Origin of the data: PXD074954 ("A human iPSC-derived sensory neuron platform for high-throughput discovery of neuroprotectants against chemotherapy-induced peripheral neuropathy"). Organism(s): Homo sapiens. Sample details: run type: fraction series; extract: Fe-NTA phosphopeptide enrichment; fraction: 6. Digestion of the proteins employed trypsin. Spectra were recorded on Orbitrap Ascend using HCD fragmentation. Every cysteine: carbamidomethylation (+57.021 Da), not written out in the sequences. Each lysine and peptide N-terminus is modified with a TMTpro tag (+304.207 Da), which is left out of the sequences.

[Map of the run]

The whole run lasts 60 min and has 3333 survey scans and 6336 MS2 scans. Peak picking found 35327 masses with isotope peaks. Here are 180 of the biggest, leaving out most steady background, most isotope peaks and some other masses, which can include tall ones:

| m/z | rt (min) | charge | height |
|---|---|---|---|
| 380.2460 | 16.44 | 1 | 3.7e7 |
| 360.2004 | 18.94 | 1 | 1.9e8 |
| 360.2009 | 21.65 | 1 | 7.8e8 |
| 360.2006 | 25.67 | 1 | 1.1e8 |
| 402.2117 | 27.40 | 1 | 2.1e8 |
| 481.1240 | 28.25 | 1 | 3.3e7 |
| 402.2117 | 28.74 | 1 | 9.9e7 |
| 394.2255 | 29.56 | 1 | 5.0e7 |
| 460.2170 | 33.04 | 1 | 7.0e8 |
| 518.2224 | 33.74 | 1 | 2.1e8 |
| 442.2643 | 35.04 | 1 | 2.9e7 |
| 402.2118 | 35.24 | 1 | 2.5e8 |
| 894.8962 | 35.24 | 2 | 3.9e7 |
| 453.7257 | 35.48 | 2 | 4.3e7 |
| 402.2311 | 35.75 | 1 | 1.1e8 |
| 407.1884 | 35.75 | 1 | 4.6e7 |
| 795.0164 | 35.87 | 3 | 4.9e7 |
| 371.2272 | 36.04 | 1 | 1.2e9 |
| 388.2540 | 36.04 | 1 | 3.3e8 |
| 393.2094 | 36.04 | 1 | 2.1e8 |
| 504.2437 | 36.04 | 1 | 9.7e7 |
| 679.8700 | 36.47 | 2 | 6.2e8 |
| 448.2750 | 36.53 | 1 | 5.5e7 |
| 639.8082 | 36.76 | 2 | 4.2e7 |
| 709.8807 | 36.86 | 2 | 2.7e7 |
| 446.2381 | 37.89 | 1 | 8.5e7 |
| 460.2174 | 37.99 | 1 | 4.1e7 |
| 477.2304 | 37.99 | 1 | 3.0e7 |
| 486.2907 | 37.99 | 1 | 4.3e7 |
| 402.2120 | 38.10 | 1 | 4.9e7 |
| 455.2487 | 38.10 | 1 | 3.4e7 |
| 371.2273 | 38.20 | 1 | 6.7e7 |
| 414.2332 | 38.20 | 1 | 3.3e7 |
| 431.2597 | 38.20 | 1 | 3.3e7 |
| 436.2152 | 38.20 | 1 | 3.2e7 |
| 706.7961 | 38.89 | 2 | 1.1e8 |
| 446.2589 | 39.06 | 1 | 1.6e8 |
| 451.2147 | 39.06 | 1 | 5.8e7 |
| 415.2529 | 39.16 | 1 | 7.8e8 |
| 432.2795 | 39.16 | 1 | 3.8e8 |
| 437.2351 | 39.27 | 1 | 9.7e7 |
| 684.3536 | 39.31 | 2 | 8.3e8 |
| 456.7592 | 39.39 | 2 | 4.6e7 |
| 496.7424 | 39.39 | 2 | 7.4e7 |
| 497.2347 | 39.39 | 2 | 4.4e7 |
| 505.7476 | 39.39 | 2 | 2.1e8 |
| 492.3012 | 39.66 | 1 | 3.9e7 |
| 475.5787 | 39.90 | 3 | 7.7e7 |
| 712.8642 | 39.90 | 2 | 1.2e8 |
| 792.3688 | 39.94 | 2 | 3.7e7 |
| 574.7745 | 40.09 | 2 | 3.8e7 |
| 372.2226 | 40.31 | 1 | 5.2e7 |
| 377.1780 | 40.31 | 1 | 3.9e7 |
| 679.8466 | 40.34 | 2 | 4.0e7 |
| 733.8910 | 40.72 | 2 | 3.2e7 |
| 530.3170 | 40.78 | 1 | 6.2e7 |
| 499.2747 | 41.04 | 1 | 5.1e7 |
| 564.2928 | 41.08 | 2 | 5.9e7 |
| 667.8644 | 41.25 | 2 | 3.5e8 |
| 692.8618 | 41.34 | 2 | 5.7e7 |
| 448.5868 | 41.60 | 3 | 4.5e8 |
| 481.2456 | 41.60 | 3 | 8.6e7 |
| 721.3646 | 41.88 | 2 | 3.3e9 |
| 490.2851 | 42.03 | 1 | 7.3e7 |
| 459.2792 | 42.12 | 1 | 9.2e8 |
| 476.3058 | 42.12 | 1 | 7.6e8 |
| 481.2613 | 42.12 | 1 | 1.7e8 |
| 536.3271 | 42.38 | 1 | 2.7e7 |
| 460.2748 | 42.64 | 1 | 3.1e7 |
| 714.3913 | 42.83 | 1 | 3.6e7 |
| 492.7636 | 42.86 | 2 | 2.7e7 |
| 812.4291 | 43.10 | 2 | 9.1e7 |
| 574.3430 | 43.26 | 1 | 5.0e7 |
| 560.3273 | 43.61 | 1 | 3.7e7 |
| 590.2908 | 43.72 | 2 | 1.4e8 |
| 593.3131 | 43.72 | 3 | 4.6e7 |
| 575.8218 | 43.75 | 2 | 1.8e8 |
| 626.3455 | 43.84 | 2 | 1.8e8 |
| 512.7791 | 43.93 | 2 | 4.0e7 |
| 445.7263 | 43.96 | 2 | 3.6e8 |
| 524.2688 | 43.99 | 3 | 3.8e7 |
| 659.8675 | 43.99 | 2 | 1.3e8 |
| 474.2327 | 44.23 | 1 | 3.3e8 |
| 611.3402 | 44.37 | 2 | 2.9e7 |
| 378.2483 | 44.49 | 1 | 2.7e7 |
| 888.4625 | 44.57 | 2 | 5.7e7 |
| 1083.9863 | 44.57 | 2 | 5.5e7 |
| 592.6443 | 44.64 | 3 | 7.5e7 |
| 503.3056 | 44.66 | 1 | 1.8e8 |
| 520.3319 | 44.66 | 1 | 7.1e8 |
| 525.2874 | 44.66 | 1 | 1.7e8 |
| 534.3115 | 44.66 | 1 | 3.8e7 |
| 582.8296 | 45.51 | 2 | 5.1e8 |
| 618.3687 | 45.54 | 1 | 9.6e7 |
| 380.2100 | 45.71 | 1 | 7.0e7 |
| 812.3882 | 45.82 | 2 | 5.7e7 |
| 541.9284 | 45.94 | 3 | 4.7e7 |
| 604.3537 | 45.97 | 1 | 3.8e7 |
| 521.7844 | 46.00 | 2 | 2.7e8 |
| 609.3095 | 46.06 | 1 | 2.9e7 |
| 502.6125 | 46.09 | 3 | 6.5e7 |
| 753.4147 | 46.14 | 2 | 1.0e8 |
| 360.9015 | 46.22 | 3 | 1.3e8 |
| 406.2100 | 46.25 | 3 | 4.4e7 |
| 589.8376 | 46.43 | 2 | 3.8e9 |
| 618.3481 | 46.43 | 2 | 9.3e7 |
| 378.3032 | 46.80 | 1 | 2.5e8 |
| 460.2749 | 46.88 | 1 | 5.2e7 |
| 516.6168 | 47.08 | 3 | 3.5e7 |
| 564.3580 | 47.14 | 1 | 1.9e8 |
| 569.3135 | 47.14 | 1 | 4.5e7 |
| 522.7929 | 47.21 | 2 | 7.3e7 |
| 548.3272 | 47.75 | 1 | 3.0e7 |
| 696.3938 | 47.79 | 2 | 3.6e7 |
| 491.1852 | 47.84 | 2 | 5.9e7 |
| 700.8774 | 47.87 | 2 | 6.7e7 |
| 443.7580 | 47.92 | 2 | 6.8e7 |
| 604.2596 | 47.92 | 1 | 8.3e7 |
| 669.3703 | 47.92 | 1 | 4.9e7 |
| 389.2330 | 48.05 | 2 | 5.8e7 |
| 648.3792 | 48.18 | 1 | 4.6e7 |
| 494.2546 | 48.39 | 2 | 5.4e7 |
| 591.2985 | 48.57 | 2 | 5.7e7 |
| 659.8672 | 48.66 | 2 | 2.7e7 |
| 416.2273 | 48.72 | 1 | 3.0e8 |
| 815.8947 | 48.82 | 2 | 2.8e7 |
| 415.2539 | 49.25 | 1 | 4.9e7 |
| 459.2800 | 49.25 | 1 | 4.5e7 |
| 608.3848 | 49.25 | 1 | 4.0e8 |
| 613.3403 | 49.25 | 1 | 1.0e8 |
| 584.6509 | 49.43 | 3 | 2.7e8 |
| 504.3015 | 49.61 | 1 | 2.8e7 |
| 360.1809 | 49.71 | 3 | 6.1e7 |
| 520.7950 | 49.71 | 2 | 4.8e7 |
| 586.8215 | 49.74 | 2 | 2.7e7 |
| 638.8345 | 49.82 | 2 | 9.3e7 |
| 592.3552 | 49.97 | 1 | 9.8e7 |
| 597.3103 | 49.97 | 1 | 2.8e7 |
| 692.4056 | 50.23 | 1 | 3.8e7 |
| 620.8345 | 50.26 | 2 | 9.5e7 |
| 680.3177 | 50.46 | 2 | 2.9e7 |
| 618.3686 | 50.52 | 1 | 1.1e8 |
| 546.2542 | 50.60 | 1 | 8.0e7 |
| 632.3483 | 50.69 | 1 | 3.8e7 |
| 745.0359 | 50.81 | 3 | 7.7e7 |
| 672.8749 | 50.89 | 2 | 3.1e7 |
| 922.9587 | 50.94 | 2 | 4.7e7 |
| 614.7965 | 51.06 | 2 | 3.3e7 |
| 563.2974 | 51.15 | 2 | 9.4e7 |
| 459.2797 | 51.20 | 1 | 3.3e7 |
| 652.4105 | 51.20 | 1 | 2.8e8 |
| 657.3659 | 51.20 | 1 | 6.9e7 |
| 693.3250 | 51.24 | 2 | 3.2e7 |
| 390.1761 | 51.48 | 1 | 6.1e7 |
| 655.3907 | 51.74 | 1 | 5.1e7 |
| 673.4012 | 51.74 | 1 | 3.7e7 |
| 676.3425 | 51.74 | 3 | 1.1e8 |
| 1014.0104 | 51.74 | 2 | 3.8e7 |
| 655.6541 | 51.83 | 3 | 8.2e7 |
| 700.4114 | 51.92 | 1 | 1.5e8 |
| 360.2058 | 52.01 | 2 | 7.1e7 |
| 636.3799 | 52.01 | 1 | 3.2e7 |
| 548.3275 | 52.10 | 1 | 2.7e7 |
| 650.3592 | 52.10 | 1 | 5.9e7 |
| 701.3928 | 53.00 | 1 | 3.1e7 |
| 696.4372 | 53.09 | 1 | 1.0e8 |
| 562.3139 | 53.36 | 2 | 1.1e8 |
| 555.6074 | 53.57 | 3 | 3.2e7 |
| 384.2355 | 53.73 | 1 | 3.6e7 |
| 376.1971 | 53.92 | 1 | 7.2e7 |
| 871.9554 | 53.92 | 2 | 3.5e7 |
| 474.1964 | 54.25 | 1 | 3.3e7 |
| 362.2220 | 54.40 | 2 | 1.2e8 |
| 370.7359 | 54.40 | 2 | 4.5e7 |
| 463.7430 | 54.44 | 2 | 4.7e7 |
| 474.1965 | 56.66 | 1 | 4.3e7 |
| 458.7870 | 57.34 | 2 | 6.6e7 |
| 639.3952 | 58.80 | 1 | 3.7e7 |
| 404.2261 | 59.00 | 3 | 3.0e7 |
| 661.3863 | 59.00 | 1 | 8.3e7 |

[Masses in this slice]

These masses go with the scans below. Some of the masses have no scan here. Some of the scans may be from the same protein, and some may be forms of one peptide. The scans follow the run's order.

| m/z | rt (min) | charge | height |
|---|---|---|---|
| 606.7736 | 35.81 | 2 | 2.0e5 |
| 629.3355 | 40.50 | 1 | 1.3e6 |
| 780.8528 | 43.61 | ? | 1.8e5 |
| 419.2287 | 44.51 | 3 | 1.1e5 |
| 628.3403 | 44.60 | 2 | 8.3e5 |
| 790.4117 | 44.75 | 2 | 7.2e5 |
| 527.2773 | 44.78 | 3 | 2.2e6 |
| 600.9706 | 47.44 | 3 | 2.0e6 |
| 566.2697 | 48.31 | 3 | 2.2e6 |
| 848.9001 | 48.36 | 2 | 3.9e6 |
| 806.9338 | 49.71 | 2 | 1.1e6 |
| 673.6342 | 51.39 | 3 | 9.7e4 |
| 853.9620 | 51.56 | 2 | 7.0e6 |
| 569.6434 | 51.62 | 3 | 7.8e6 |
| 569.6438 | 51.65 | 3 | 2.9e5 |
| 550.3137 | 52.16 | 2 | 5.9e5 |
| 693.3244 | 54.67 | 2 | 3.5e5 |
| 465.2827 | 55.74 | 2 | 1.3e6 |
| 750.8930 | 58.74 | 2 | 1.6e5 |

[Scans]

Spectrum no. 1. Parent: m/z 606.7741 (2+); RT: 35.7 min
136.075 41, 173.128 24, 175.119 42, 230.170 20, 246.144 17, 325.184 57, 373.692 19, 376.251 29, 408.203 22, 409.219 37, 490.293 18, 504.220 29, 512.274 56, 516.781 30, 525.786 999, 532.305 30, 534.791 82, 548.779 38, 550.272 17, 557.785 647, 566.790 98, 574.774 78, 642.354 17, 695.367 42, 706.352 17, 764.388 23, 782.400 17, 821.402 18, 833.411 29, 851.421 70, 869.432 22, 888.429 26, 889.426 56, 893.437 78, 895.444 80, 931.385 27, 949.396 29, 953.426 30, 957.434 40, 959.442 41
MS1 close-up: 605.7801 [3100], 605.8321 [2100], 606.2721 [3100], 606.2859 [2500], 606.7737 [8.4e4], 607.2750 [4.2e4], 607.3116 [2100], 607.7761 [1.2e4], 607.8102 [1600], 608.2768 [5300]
Match: GAGM(ox)S(ph)FSR
Assignment confidence: probable, 85%
Could also be: something unlisted, outside chance, 15%
From: E3 ubiquitin-protein ligase RNF123 (RNF123, Q5XPI4)
Matched peaks:
136.075 41 (unknown), 173.128 24 (unknown), 175.119 42 (y1+), 230.170 20 (unknown), 246.144 17 (unknown), 325.184 57 (unknown), 373.692 19 (unknown), 376.251 29 (unknown), 408.203 22 (unknown), 409.219 37 (y3+), 490.293 18 (b3+), 504.220 29 (unknown), 512.274 56 (unknown), 516.781 30 (unknown), 525.786 999 (unknown), 532.305 30 (unknown), 534.791 82 (unknown), 548.779 38 (unknown), 550.272 17 (unknown), 557.785 647 (precursor-H3PO4++), 566.790 98 (unknown), 574.774 78 (precursor-CH4SO++), 642.354 17 (unknown), 695.367 42 (unknown), 706.352 17 (b5-H3PO4+), 764.388 23 (unknown), 782.400 17 (unknown), 821.402 18 (unknown), 833.411 29 (unknown), 851.421 70 (unknown), 869.432 22 (unknown), 888.429 26 (unknown), 889.426 56 (unknown), 893.437 78 (unknown), 895.444 80 (unknown), 931.385 27 (unknown), 949.396 29 (unknown), 953.426 30 (unknown), 957.434 40 (unknown), 959.442 41 (unknown)

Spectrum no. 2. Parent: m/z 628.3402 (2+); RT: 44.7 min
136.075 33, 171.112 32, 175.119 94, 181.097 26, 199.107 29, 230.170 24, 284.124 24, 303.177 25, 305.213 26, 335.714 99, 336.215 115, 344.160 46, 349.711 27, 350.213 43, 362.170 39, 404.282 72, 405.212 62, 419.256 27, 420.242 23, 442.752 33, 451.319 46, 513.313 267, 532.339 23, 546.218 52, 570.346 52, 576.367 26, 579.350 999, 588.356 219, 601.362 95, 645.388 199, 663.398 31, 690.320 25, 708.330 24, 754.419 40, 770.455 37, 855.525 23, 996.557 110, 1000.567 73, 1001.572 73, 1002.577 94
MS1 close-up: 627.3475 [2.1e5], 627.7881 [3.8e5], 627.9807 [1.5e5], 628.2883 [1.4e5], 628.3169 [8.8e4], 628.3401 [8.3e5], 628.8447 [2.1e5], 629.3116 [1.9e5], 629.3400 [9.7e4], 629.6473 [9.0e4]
Match: VTAS(ph)PLQR
Assignment confidence: secure, 99%
Could also be: none found
From: Peroxisomal 2,4-dienoyl-CoA reductase [(3E)-enoyl-CoA-producing] (DECR2, Q9NUI1)
Matched peaks:
136.075 33 (unknown), 171.112 32 (unknown), 175.119 94 (y1+), 181.097 26 (unknown), 199.107 29 (unknown), 230.170 24 (unknown), 284.124 24 (unknown), 303.177 25 (y2+), 305.213 26 (cleaved tag), 335.714 99 (unknown), 336.215 115 (unknown), 344.160 46 (unknown), 349.711 27 (unknown), 350.213 43 (unknown), 362.170 39 (unknown), 404.282 72 (b1+), 405.212 62 (unknown), 419.256 27 (unknown), 420.242 23 (unknown), 442.752 33 (unknown), 451.319 46 (unknown), 513.313 267 (y4+), 532.339 23 (unknown), 546.218 52 (unknown), 570.346 52 (unknown), 576.367 26 (b3+), 579.350 999 (precursor-H3PO4++), 588.356 219 (unknown), 601.362 95 (unknown), 645.388 199 (b4-H3PO4+), 663.398 31 (unknown), 690.320 25 (unknown), 708.330 24 (unknown), 754.419 40 (y7-H3PO4+), 770.455 37 (unknown), 855.525 23 (b6-H3PO4+), 996.557 110 (unknown), 1000.567 73 (unknown), 1001.572 73 (unknown), 1002.577 94 (unknown)

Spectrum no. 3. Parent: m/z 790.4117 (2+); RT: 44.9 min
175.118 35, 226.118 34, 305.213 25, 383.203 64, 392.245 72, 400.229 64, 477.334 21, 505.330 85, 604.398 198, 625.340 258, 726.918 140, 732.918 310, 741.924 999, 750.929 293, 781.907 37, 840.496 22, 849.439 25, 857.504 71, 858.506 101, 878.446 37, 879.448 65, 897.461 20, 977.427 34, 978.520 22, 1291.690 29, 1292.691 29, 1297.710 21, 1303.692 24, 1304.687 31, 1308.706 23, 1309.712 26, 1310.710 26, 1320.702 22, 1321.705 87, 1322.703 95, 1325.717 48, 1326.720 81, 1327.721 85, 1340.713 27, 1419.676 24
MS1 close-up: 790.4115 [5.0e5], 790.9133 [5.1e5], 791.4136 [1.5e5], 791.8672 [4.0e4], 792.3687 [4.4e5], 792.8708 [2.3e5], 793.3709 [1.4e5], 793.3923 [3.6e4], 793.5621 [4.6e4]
Match: SIVPSS(ph)PQPQR
Assignment confidence: probable, 90%
Could also be: SIVPS(ph)SPQPQR, outside chance, 10%
From: Stromal interaction molecule 2 (STIM2, Q9P246)
Matched peaks (first sequence):
175.118 35 (y1+), 226.118 34 (unknown), 305.213 25 (cleaved tag), 383.203 64 (y3-NH3+), 392.245 72 (b1+), 400.229 64 (y3+), 477.334 21 (a2+), 505.330 85 (b2+), 604.398 198 (b3+), 625.340 258 (y5+), 726.918 140 (unknown), 732.918 310 (unknown), 741.924 999 (unknown), 750.929 293 (unknown), 781.907 37 (unknown), 840.496 22 (unknown), 849.439 25 (unknown), 857.504 71 (b6-H3PO4+), 858.506 101 (unknown), 878.446 37 (y8-H3PO4+), 879.448 65 (unknown), 897.461 20 (unknown), 977.427 34 (unknown), 978.520 22 (unknown), 1291.690 29 (unknown), 1292.691 29 (unknown), 1297.710 21 (unknown), 1303.692 24 (unknown), 1304.687 31 (unknown), 1308.706 23 (unknown), 1309.712 26 (unknown), 1310.710 26 (unknown), 1320.702 22 (unknown), 1321.705 87 (unknown), 1322.703 95 (unknown), 1325.717 48 (unknown), 1326.720 81 (unknown), 1327.721 85 (unknown), 1340.713 27 (unknown), 1419.676 24 (unknown)

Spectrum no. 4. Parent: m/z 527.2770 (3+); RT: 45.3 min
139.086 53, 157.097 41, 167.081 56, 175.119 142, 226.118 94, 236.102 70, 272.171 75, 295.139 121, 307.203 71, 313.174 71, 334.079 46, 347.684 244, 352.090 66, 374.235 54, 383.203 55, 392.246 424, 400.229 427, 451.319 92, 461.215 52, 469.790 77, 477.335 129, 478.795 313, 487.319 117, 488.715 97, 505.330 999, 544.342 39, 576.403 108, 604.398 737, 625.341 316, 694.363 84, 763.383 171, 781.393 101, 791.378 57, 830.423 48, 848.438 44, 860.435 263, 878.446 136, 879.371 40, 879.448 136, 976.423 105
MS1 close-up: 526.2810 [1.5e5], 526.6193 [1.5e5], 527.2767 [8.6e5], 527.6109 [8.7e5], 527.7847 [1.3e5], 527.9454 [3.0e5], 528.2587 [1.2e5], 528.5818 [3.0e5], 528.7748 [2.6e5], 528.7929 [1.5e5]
The same neutral mass as scan 3, in a different charge state and at about the same time. Shared peaks include scan 3's b1+, b2+, b3+, y1+, y3+ and y5+.
Match: SIVPSS(ph)PQPQR
Assignment confidence: secure, 98%
Could also be: none found
From: Stromal interaction molecule 2 (STIM2, Q9P246)
Matched peaks:
139.086 53 (unknown), 157.097 41 (unknown), 167.081 56 (unknown), 175.119 142 (y1+), 226.118 94 (int PQ), 236.102 70 (unknown), 272.171 75 (unknown), 295.139 121 (unknown), 307.203 71 (unknown), 313.174 71 (y5++), 334.079 46 (int PSS(ph)-H2O), 347.684 244 (y6-H3PO4++), 352.090 66 (int PSS(ph)), 374.235 54 (unknown), 383.203 55 (y3-NH3+), 392.246 424 (b1+), 400.229 427 (y3+), 451.319 92 (unknown), 461.215 52 (unknown), 469.790 77 (unknown), 477.335 129 (a2+), 478.795 313 (unknown), 487.319 117 (b2-H2O+), 488.715 97 (y8++), 505.330 999 (b2+), 544.342 39 (unknown), 576.403 108 (a3+), 604.398 737 (b3+), 625.341 316 (y5+), 694.363 84 (y6-H3PO4+), 763.383 171 (unknown), 781.393 101 (y7-H3PO4+), 791.378 57 (unknown), 830.423 48 (unknown), 848.438 44 (unknown), 860.435 263 (unknown), 878.446 136 (y8-H3PO4+), 879.371 40 (y7+), 879.448 136 (y8-H3PO4+ isotope), 976.423 105 (y8+)

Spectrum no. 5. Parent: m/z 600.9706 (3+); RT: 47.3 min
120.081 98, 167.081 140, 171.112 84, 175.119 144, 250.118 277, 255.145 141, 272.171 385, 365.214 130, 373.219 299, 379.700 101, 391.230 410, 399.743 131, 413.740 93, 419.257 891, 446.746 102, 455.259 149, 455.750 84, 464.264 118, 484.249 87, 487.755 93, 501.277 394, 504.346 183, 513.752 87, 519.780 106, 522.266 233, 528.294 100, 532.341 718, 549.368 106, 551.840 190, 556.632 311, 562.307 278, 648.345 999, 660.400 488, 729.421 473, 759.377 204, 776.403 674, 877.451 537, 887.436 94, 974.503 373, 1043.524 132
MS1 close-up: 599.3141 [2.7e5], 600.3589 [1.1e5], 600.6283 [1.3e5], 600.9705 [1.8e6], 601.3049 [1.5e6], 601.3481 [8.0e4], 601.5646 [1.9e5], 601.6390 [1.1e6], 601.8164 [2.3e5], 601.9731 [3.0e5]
Match: NLQS(ph)PTQFQTPR
Assignment confidence: secure, 99%
Could also be: none found
From: Serine/threonine-protein kinase ULK1 (ULK1, O75385)
Matched peaks:
120.081 98 (F immonium), 167.081 140 (unknown), 171.112 84 (unknown), 175.119 144 (y1+), 250.118 277 (unknown), 255.145 141 (y2-NH3+), 272.171 385 (y2+), 365.214 130 (unknown), 373.219 299 (y3+), 379.700 101 (y6-H2O++), 391.230 410 (unknown), 399.743 131 (unknown), 413.740 93 (unknown), 419.257 891 (b1+), 446.746 102 (unknown), 455.259 149 (unknown), 455.750 84 (unknown), 464.264 118 (unknown), 484.249 87 (y4-NH3+), 487.755 93 (y8++), 501.277 394 (y4+), 504.346 183 (a2+), 513.752 87 (unknown), 519.780 106 (unknown), 522.266 233 (y9-H3PO4++), 528.294 100 (unknown), 532.341 718 (b2+), 549.368 106 (unknown), 551.840 190 (unknown), 556.632 311 (unknown), 562.307 278 (unknown), 648.345 999 (y5+), 660.400 488 (b3+), 729.421 473 (b4-H3PO4+), 759.377 204 (y6-NH3+), 776.403 674 (y6+), 877.451 537 (y7+), 887.436 94 (unknown), 974.503 373 (y8+), 1043.524 132 (y9-H3PO4+)

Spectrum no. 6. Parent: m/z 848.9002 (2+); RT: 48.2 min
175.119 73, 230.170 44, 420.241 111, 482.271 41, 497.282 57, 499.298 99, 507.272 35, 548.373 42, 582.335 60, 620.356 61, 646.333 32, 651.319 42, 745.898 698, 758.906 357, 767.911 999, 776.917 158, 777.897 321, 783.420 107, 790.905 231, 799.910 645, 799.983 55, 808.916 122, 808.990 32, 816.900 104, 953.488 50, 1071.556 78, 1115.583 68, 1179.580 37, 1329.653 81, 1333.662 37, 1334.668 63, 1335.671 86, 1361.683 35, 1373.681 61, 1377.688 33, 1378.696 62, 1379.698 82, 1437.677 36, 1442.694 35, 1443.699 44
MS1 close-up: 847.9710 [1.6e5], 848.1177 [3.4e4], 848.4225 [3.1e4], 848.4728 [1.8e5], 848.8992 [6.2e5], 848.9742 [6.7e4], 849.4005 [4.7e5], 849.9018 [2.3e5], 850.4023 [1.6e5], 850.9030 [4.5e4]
Match: DSLYTS(ph)M(ox)PNLR
Assignment confidence: uncertain, 60%
Could also be: DSLYT(ph)SM(ox)PNLR, outside chance, 35%
From: Adhesion G protein-coupled receptor L2 (ADGRL2, O95490)
Matched peaks (first sequence):
175.119 73 (y1+), 230.170 44 (unknown), 420.241 111 (b1+), 482.271 41 (y4-NH3+), 497.282 57 (unknown), 499.298 99 (y4+), 507.272 35 (b2+), 548.373 42 (unknown), 582.335 60 (y5-CH4SO+), 620.356 61 (b3+), 646.333 32 (y5+), 651.319 42 (unknown), 745.898 698 (unknown), 758.906 357 (unknown), 767.911 999 (unknown), 776.917 158 (unknown), 777.897 321 (unknown), 783.420 107 (b4+), 790.905 231 (unknown), 799.910 645 (precursor-H3PO4++), 799.983 55 (unknown), 808.916 122 (unknown), 808.990 32 (unknown), 816.900 104 (precursor-CH4SO++), 953.488 50 (b6-H3PO4+), 1071.556 78 (unknown), 1115.583 68 (unknown), 1179.580 37 (y10-H3PO4+), 1329.653 81 (unknown), 1333.662 37 (unknown), 1334.668 63 (unknown), 1335.671 86 (unknown), 1361.683 35 (unknown), 1373.681 61 (unknown), 1377.688 33 (unknown), 1378.696 62 (unknown), 1379.698 82 (unknown), 1437.677 36 (unknown), 1442.694 35 (unknown), 1443.699 44 (unknown)

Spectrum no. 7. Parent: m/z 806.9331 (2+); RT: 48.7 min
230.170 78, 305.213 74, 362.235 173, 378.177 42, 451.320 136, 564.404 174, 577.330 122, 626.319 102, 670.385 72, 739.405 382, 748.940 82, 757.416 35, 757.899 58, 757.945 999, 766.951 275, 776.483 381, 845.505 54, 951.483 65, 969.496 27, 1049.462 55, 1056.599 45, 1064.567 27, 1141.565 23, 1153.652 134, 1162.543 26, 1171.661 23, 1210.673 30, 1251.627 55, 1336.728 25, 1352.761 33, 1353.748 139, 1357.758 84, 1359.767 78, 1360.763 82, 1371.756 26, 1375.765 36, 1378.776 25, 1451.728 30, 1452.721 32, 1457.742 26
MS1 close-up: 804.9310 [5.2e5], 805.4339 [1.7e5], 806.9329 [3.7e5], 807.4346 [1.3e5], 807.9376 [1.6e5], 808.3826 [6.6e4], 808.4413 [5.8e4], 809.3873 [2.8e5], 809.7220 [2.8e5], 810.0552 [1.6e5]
Match: GPPNS(ph)PDLK
Assignment confidence: secure, 99%
Could also be: none found
From: Rho guanine nucleotide exchange factor 18 (ARHGEF18, Q6ZSZ5)
Matched peaks:
230.170 78 (unknown), 305.213 74 (cleaved tag), 362.235 173 (b1+), 378.177 42 (unknown), 451.320 136 (y1+), 564.404 174 (y2+), 577.330 122 (y8-H3PO4++), 626.319 102 (y8++), 670.385 72 (b4+), 739.405 382 (b5-H3PO4+), 748.940 82 (unknown), 757.416 35 (unknown), 757.899 58 (unknown), 757.945 999 (precursor-H3PO4++), 766.951 275 (unknown), 776.483 381 (y4+), 845.505 54 (y5-H3PO4+), 951.483 65 (b7-H3PO4+), 969.496 27 (unknown), 1049.462 55 (b7+), 1056.599 45 (y7-H3PO4+), 1064.567 27 (b8-H3PO4+), 1141.565 23 (unknown), 1153.652 134 (y8-H3PO4+), 1162.543 26 (b8+), 1171.661 23 (unknown), 1210.673 30 (unknown), 1251.627 55 (y8+), 1336.728 25 (unknown), 1352.761 33 (unknown), 1353.748 139 (unknown), 1357.758 84 (unknown), 1359.767 78 (unknown), 1360.763 82 (unknown), 1371.756 26 (unknown), 1375.765 36 (unknown), 1378.776 25 (unknown), 1451.728 30 (unknown), 1452.721 32 (unknown), 1457.742 26 (unknown)

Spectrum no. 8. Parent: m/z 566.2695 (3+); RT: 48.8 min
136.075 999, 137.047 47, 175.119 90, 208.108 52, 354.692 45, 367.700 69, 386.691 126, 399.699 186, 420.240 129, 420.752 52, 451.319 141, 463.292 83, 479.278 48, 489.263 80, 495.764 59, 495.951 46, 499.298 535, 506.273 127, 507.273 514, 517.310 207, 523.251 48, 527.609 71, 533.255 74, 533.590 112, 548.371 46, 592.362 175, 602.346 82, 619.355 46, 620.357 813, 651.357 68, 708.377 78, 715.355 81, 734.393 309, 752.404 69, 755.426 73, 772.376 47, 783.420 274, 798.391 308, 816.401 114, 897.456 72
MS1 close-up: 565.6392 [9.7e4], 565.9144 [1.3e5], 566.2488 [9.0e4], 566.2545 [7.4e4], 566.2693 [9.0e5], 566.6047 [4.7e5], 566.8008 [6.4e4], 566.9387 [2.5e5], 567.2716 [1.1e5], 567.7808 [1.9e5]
Match: DSLYTS(ph)M(ox)PNLR
Assignment confidence: probable, 85%
Could also be: DSLYT(ph)SM(ox)PNLR, outside chance, 10%
From: Adhesion G protein-coupled receptor L2 (ADGRL2, O95490)
Matched peaks (first sequence):
136.075 999 (Y immonium), 137.047 47 (unknown), 175.119 90 (y1+), 208.108 52 (unknown), 354.692 45 (unknown), 367.700 69 (unknown), 386.691 126 (unknown), 399.699 186 (unknown), 420.240 129 (b1+), 420.752 52 (unknown), 451.319 141 (unknown), 463.292 83 (unknown), 479.278 48 (a2+), 489.263 80 (b2-H2O+), 495.764 59 (unknown), 495.951 46 (unknown), 499.298 535 (y4+), 506.273 127 (unknown), 507.273 514 (b2+), 517.310 207 (unknown), 523.251 48 (unknown), 527.609 71 (unknown), 533.255 74 (unknown), 533.590 112 (unknown), 548.371 46 (unknown), 592.362 175 (a3+), 602.346 82 (b3-H2O+), 619.355 46 (unknown), 620.357 813 (b3+), 651.357 68 (unknown), 708.377 78 (unknown), 715.355 81 (y6-H3PO4+), 734.393 309 (unknown), 752.404 69 (unknown), 755.426 73 (a4+), 772.376 47 (unknown), 783.420 274 (b4+), 798.391 308 (unknown), 816.401 114 (y7-H3PO4+), 897.456 72 (unknown)

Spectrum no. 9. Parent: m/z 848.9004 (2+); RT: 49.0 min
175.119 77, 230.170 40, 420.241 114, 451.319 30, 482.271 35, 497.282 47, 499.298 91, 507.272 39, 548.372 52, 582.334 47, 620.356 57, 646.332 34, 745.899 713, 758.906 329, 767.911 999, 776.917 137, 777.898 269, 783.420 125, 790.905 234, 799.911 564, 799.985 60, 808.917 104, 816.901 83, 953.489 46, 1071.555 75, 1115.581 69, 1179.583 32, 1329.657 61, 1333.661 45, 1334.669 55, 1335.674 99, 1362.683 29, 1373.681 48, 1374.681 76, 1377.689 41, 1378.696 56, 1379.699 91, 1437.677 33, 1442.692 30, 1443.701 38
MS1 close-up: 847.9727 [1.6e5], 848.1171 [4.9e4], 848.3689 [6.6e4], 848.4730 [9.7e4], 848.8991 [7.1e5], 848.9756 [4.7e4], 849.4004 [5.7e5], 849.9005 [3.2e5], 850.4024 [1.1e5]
Same neutral mass as scan 8, at another charge and at about the same time. The peaks in common include scan 8's b1+, b2+, b3+, b4+, y1+ and y4+.
Match: DSLYTS(ph)M(ox)PNLR
Assignment confidence: favoured, 75%
Could also be: DSLYT(ph)SM(ox)PNLR, outside chance, 25%
From: Adhesion G protein-coupled receptor L2 (ADGRL2, O95490)
Matched peaks (first sequence):
175.119 77 (y1+), 230.170 40 (unknown), 420.241 114 (b1+), 451.319 30 (unknown), 482.271 35 (y4-NH3+), 497.282 47 (unknown), 499.298 91 (y4+), 507.272 39 (b2+), 548.372 52 (unknown), 582.334 47 (y5-CH4SO+), 620.356 57 (b3+), 646.332 34 (y5+), 745.899 713 (unknown), 758.906 329 (unknown), 767.911 999 (unknown), 776.917 137 (unknown), 777.898 269 (unknown), 783.420 125 (b4+), 790.905 234 (unknown), 799.911 564 (precursor-H3PO4++), 799.985 60 (unknown), 808.917 104 (unknown), 816.901 83 (precursor-CH4SO++), 953.489 46 (b6-H3PO4+), 1071.555 75 (unknown), 1115.581 69 (unknown), 1179.583 32 (y10-H3PO4+), 1329.657 61 (unknown), 1333.661 45 (unknown), 1334.669 55 (unknown), 1335.674 99 (unknown), 1362.683 29 (unknown), 1373.681 48 (unknown), 1374.681 76 (unknown), 1377.689 41 (unknown), 1378.696 56 (unknown), 1379.699 91 (unknown), 1437.677 33 (unknown), 1442.692 30 (unknown), 1443.701 38 (unknown)

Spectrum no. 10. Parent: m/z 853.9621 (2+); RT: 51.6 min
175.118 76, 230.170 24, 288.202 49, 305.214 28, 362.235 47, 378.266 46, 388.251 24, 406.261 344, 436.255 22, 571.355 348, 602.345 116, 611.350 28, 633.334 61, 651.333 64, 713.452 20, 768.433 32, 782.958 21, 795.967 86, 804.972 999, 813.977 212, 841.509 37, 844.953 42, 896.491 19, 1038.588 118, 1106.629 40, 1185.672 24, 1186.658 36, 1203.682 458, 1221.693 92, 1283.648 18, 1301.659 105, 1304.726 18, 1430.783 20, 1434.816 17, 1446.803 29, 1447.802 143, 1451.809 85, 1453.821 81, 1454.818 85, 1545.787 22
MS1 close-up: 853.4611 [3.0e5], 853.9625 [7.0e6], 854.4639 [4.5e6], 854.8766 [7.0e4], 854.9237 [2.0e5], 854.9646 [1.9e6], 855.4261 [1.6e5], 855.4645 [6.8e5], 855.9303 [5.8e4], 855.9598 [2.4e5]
Match: TPPLQQS(ph)PSVIR
Assignment confidence: secure, 99%
Could also be: none found
From: DENN domain-containing protein 5A (DENND5A, Q6IQ26)
Matched peaks:
175.118 76 (y1+), 230.170 24 (unknown), 288.202 49 (y2+), 305.214 28 (cleaved tag), 362.235 47 (unknown), 378.266 46 (a1+), 388.251 24 (unknown), 406.261 344 (b1+), 436.255 22 (int PPLQ), 571.355 348 (y5+), 602.345 116 (y11-H3PO4++), 611.350 28 (unknown), 633.334 61 (unknown), 651.333 64 (y11++), 713.452 20 (b4+), 768.433 32 (y7-H3PO4+), 782.958 21 (unknown), 795.967 86 (unknown), 804.972 999 (precursor-H3PO4++), 813.977 212 (unknown), 841.509 37 (b5+), 844.953 42 (precursor-H2O++), 896.491 19 (y8-H3PO4+), 1038.588 118 (b7-H3PO4+), 1106.629 40 (y10-H3PO4+), 1185.672 24 (unknown), 1186.658 36 (unknown), 1203.682 458 (y11-H3PO4+), 1221.693 92 (unknown), 1283.648 18 (y11-H2O+), 1301.659 105 (y11+), 1304.726 18 (unknown), 1430.783 20 (unknown), 1434.816 17 (b11-H3PO4+), 1446.803 29 (unknown), 1447.802 143 (unknown), 1451.809 85 (unknown), 1453.821 81 (unknown), 1454.818 85 (unknown), 1545.787 22 (unknown)

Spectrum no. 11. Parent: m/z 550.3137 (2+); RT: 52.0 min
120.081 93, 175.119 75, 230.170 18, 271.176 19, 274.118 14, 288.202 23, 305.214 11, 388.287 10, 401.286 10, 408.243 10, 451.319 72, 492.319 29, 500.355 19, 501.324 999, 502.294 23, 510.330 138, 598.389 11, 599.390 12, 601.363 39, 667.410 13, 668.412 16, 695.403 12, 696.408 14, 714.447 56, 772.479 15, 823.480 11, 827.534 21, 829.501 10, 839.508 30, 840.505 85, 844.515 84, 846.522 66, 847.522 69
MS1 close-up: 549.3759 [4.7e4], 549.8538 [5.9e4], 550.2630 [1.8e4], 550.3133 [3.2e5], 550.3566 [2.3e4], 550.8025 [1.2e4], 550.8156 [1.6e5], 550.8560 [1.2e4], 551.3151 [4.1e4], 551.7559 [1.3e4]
Match: GAS(ph)VIIR
Assignment confidence: outside chance, 35%
Could also be: GAS(ph)VILR, outside chance, 30%; GAS(ph)VLLR, outside chance, 30%
From: Elongation factor 1-delta (EEF1D, P29692) (or a close relative)
Matched peaks (first sequence):
120.081 93 (unknown), 175.119 75 (y1+), 230.170 18 (unknown), 271.176 19 (y2-NH3+), 274.118 14 (unknown), 288.202 23 (y2+), 305.214 11 (cleaved tag), 388.287 10 (unknown), 401.286 10 (y3+), 408.243 10 (unknown), 451.319 72 (unknown), 492.319 29 (unknown), 500.355 19 (y4+), 501.324 999 (precursor-H3PO4++), 502.294 23 (b3-H3PO4+), 510.330 138 (unknown), 598.389 11 (unknown), 599.390 12 (unknown), 601.363 39 (b4-H3PO4+), 667.410 13 (unknown), 668.412 16 (unknown), 695.403 12 (unknown), 696.408 14 (unknown), 714.447 56 (b5-H3PO4+), 772.479 15 (unknown), 823.480 11 (unknown), 827.534 21 (b6-H3PO4+), 829.501 10 (unknown), 839.508 30 (unknown), 840.505 85 (unknown), 844.515 84 (unknown), 846.522 66 (unknown), 847.522 69 (unknown)

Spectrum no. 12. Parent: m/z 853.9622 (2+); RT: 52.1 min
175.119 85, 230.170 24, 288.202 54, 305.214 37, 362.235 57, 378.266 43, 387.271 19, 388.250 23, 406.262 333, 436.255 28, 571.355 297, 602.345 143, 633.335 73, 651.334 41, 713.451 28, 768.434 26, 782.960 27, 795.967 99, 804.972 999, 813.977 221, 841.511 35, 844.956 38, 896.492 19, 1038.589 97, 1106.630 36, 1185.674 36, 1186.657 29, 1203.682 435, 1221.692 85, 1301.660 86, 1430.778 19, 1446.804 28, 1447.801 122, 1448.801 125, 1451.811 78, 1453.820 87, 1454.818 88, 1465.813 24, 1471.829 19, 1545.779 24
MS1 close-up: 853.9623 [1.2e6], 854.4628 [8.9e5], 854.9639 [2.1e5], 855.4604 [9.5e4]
Same precursor as scan 10. The peaks in common include that scan's b1+, b4+, b5+, y1+, y2+, y5+, y11+ and y11++.
Match: TPPLQQS(ph)PSVIR
Assignment confidence: secure, 99%
Could also be: none found
From: DENN domain-containing protein 5A (DENND5A, Q6IQ26)
Matched peaks:
175.119 85 (y1+), 230.170 24 (unknown), 288.202 54 (y2+), 305.214 37 (cleaved tag), 362.235 57 (unknown), 378.266 43 (a1+), 387.271 19 (y3+), 388.250 23 (unknown), 406.262 333 (b1+), 436.255 28 (int PPLQ), 571.355 297 (y5+), 602.345 143 (y11-H3PO4++), 633.335 73 (unknown), 651.334 41 (y11++), 713.451 28 (b4+), 768.434 26 (y7-H3PO4+), 782.960 27 (unknown), 795.967 99 (unknown), 804.972 999 (precursor-H3PO4++), 813.977 221 (unknown), 841.511 35 (b5+), 844.956 38 (precursor-H2O++), 896.492 19 (y8-H3PO4+), 1038.589 97 (b7-H3PO4+), 1106.630 36 (y10-H3PO4+), 1185.674 36 (unknown), 1186.657 29 (unknown), 1203.682 435 (y11-H3PO4+), 1221.692 85 (unknown), 1301.660 86 (y11+), 1430.778 19 (unknown), 1446.804 28 (unknown), 1447.801 122 (unknown), 1448.801 125 (unknown), 1451.811 78 (unknown), 1453.820 87 (unknown), 1454.818 88 (unknown), 1465.813 24 (unknown), 1471.829 19 (unknown), 1545.779 24 (unknown)

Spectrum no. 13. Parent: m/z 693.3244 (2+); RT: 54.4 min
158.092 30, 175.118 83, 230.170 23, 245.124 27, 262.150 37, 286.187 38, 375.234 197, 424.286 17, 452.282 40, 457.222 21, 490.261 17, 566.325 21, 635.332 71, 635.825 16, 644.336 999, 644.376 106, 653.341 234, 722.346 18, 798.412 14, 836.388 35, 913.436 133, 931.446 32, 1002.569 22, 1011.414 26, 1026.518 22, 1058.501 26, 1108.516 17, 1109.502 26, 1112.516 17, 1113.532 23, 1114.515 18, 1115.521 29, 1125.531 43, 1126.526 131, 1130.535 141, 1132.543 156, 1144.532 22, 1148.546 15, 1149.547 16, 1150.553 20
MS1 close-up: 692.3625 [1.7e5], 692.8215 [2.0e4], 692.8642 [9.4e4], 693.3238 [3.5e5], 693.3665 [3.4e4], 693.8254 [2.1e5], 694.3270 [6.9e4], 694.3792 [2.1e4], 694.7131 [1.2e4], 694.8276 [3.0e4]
Match: FNS(ph)YDISR
Assignment confidence: secure, 99%
Could also be: none found
From: DENN domain-containing protein 5A (DENND5A, Q6IQ26)
Matched peaks:
158.092 30 (y1-NH3+), 175.118 83 (y1+), 230.170 23 (unknown), 245.124 27 (y2-NH3+), 262.150 37 (y2+), 286.187 38 (unknown), 375.234 197 (y3+), 424.286 17 (a1+), 452.282 40 (b1+), 457.222 21 (unknown), 490.261 17 (y4+), 566.325 21 (b2+), 635.332 71 (unknown), 635.825 16 (unknown), 644.336 999 (precursor-H3PO4++), 644.376 106 (unknown), 653.341 234 (unknown), 722.346 18 (y6-H3PO4+), 798.412 14 (b4-H3PO4+), 836.388 35 (y7-H3PO4+), 913.436 133 (b5-H3PO4+), 931.446 32 (unknown), 1002.569 22 (unknown), 1011.414 26 (b5+), 1026.518 22 (b6-H3PO4+), 1058.501 26 (unknown), 1108.516 17 (unknown), 1109.502 26 (unknown), 1112.516 17 (unknown), 1113.532 23 (unknown), 1114.515 18 (unknown), 1115.521 29 (unknown), 1125.531 43 (unknown), 1126.526 131 (unknown), 1130.535 141 (unknown), 1132.543 156 (unknown), 1144.532 22 (unknown), 1148.546 15 (unknown), 1149.547 16 (unknown), 1150.553 20 (unknown)

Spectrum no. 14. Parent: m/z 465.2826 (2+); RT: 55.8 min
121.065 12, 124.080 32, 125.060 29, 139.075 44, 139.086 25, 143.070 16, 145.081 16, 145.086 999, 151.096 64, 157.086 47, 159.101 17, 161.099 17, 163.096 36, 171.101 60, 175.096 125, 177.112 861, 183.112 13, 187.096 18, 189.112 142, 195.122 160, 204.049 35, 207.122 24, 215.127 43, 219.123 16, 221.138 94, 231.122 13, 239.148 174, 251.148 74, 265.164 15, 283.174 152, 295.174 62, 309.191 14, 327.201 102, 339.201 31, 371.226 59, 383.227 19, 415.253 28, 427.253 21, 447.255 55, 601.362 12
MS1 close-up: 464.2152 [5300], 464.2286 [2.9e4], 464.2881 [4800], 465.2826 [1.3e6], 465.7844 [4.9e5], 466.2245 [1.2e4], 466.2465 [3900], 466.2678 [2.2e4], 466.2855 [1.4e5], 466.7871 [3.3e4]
Match: no confident match

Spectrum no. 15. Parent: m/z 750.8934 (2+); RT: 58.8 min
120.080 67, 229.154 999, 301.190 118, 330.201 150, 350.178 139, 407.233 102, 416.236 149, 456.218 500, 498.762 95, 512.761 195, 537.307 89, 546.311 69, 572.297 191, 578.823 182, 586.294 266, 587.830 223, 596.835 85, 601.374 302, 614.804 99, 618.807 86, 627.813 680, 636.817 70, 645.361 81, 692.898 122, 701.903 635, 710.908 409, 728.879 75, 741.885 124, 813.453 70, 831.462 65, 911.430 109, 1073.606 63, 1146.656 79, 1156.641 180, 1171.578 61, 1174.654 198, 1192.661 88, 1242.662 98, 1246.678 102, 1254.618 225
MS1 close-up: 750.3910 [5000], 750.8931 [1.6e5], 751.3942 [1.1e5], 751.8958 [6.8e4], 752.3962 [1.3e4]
Match: ARS(ph)PDLFTPL
Assignment confidence: secure, 99%
Could also be: none found
From: Pleckstrin homology domain-containing family A member 4 (PLEKHA4, Q9H4M7)
Matched peaks:
120.080 67 (F immonium), 229.154 999 (y2+), 301.190 118 (unknown), 330.201 150 (y3+), 350.178 139 (unknown), 407.233 102 (b5-H3PO4++), 416.236 149 (unknown), 456.218 500 (b5++), 498.762 95 (unknown), 512.761 195 (b6++), 537.307 89 (b7-H3PO4++), 546.311 69 (unknown), 572.297 191 (unknown), 578.823 182 (unknown), 586.294 266 (b7++), 587.830 223 (b8-H3PO4++), 596.835 85 (unknown), 601.374 302 (b3-H3PO4+), 614.804 99 (unknown), 618.807 86 (unknown), 627.813 680 (b8-H2O++), 636.817 70 (b8++), 645.361 81 (unknown), 692.898 122 (unknown), 701.903 635 (precursor-H3PO4++), 710.908 409 (unknown), 728.879 75 (unknown), 741.885 124 (precursor-H2O++), 813.453 70 (b5-H3PO4+), 831.462 65 (unknown), 911.430 109 (b5+), 1073.606 63 (b7-H3PO4+), 1146.656 79 (unknown), 1156.641 180 (unknown), 1171.578 61 (b7+), 1174.654 198 (b8-H3PO4+), 1192.661 88 (unknown), 1242.662 98 (unknown), 1246.678 102 (unknown), 1254.618 225 (b8-H2O+)

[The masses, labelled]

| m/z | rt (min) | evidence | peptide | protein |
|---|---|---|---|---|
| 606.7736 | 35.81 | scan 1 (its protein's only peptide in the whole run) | GAGM(ox)S(ph)FSR | RNF123 (rests on one peptide) |
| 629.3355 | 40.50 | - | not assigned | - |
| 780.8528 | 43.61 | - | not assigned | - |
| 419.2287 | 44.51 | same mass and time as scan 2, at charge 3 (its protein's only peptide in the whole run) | VTAS(ph)PLQR | DECR2 (rests on one peptide) |
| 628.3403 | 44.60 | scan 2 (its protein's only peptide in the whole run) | VTAS(ph)PLQR | DECR2 (rests on one peptide) |
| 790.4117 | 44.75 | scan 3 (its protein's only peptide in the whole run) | SIVPSS(ph)PQPQR (site uncertain) | STIM2 (rests on one peptide) |
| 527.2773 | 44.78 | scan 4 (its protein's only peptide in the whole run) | SIVPSS(ph)PQPQR | STIM2 (rests on one peptide) |
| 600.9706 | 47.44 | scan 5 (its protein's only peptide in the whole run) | NLQS(ph)PTQFQTPR | ULK1 (rests on one peptide) |
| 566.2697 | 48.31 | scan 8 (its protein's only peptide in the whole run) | DSLYTS(ph)M(ox)PNLR (site uncertain) | ADGRL2 (rests on one peptide) |
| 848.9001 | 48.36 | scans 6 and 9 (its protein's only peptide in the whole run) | DSLYTS(ph)M(ox)PNLR (site uncertain) | ADGRL2 (rests on one peptide) |
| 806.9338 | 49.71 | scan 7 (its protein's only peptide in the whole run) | GPPNS(ph)PDLK | ARHGEF18 (rests on one peptide) |
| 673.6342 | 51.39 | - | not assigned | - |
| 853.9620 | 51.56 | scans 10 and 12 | TPPLQQS(ph)PSVIR | DENND5A |
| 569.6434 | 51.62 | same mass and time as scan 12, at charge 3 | TPPLQQS(ph)PSVIR | DENND5A |
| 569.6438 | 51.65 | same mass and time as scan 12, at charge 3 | TPPLQQS(ph)PSVIR | DENND5A |
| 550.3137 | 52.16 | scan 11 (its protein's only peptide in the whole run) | GAS(ph)VIIR (I or L uncertain) | EEF1D (or a close relative) (rests on one peptide) |
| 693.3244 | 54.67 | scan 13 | FNS(ph)YDISR | DENND5A |
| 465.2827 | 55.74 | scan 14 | not assigned | - |
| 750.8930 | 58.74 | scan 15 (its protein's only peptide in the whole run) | ARS(ph)PDLFTPL | PLEKHA4 (rests on one peptide) |

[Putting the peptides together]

- Scans 10, 12 and 13: 2 peptides of DENN domain-containing protein 5A (DENND5A, Q6IQ26). These scans cover residues 191-198 and 1079-1090 of its 1287 residues.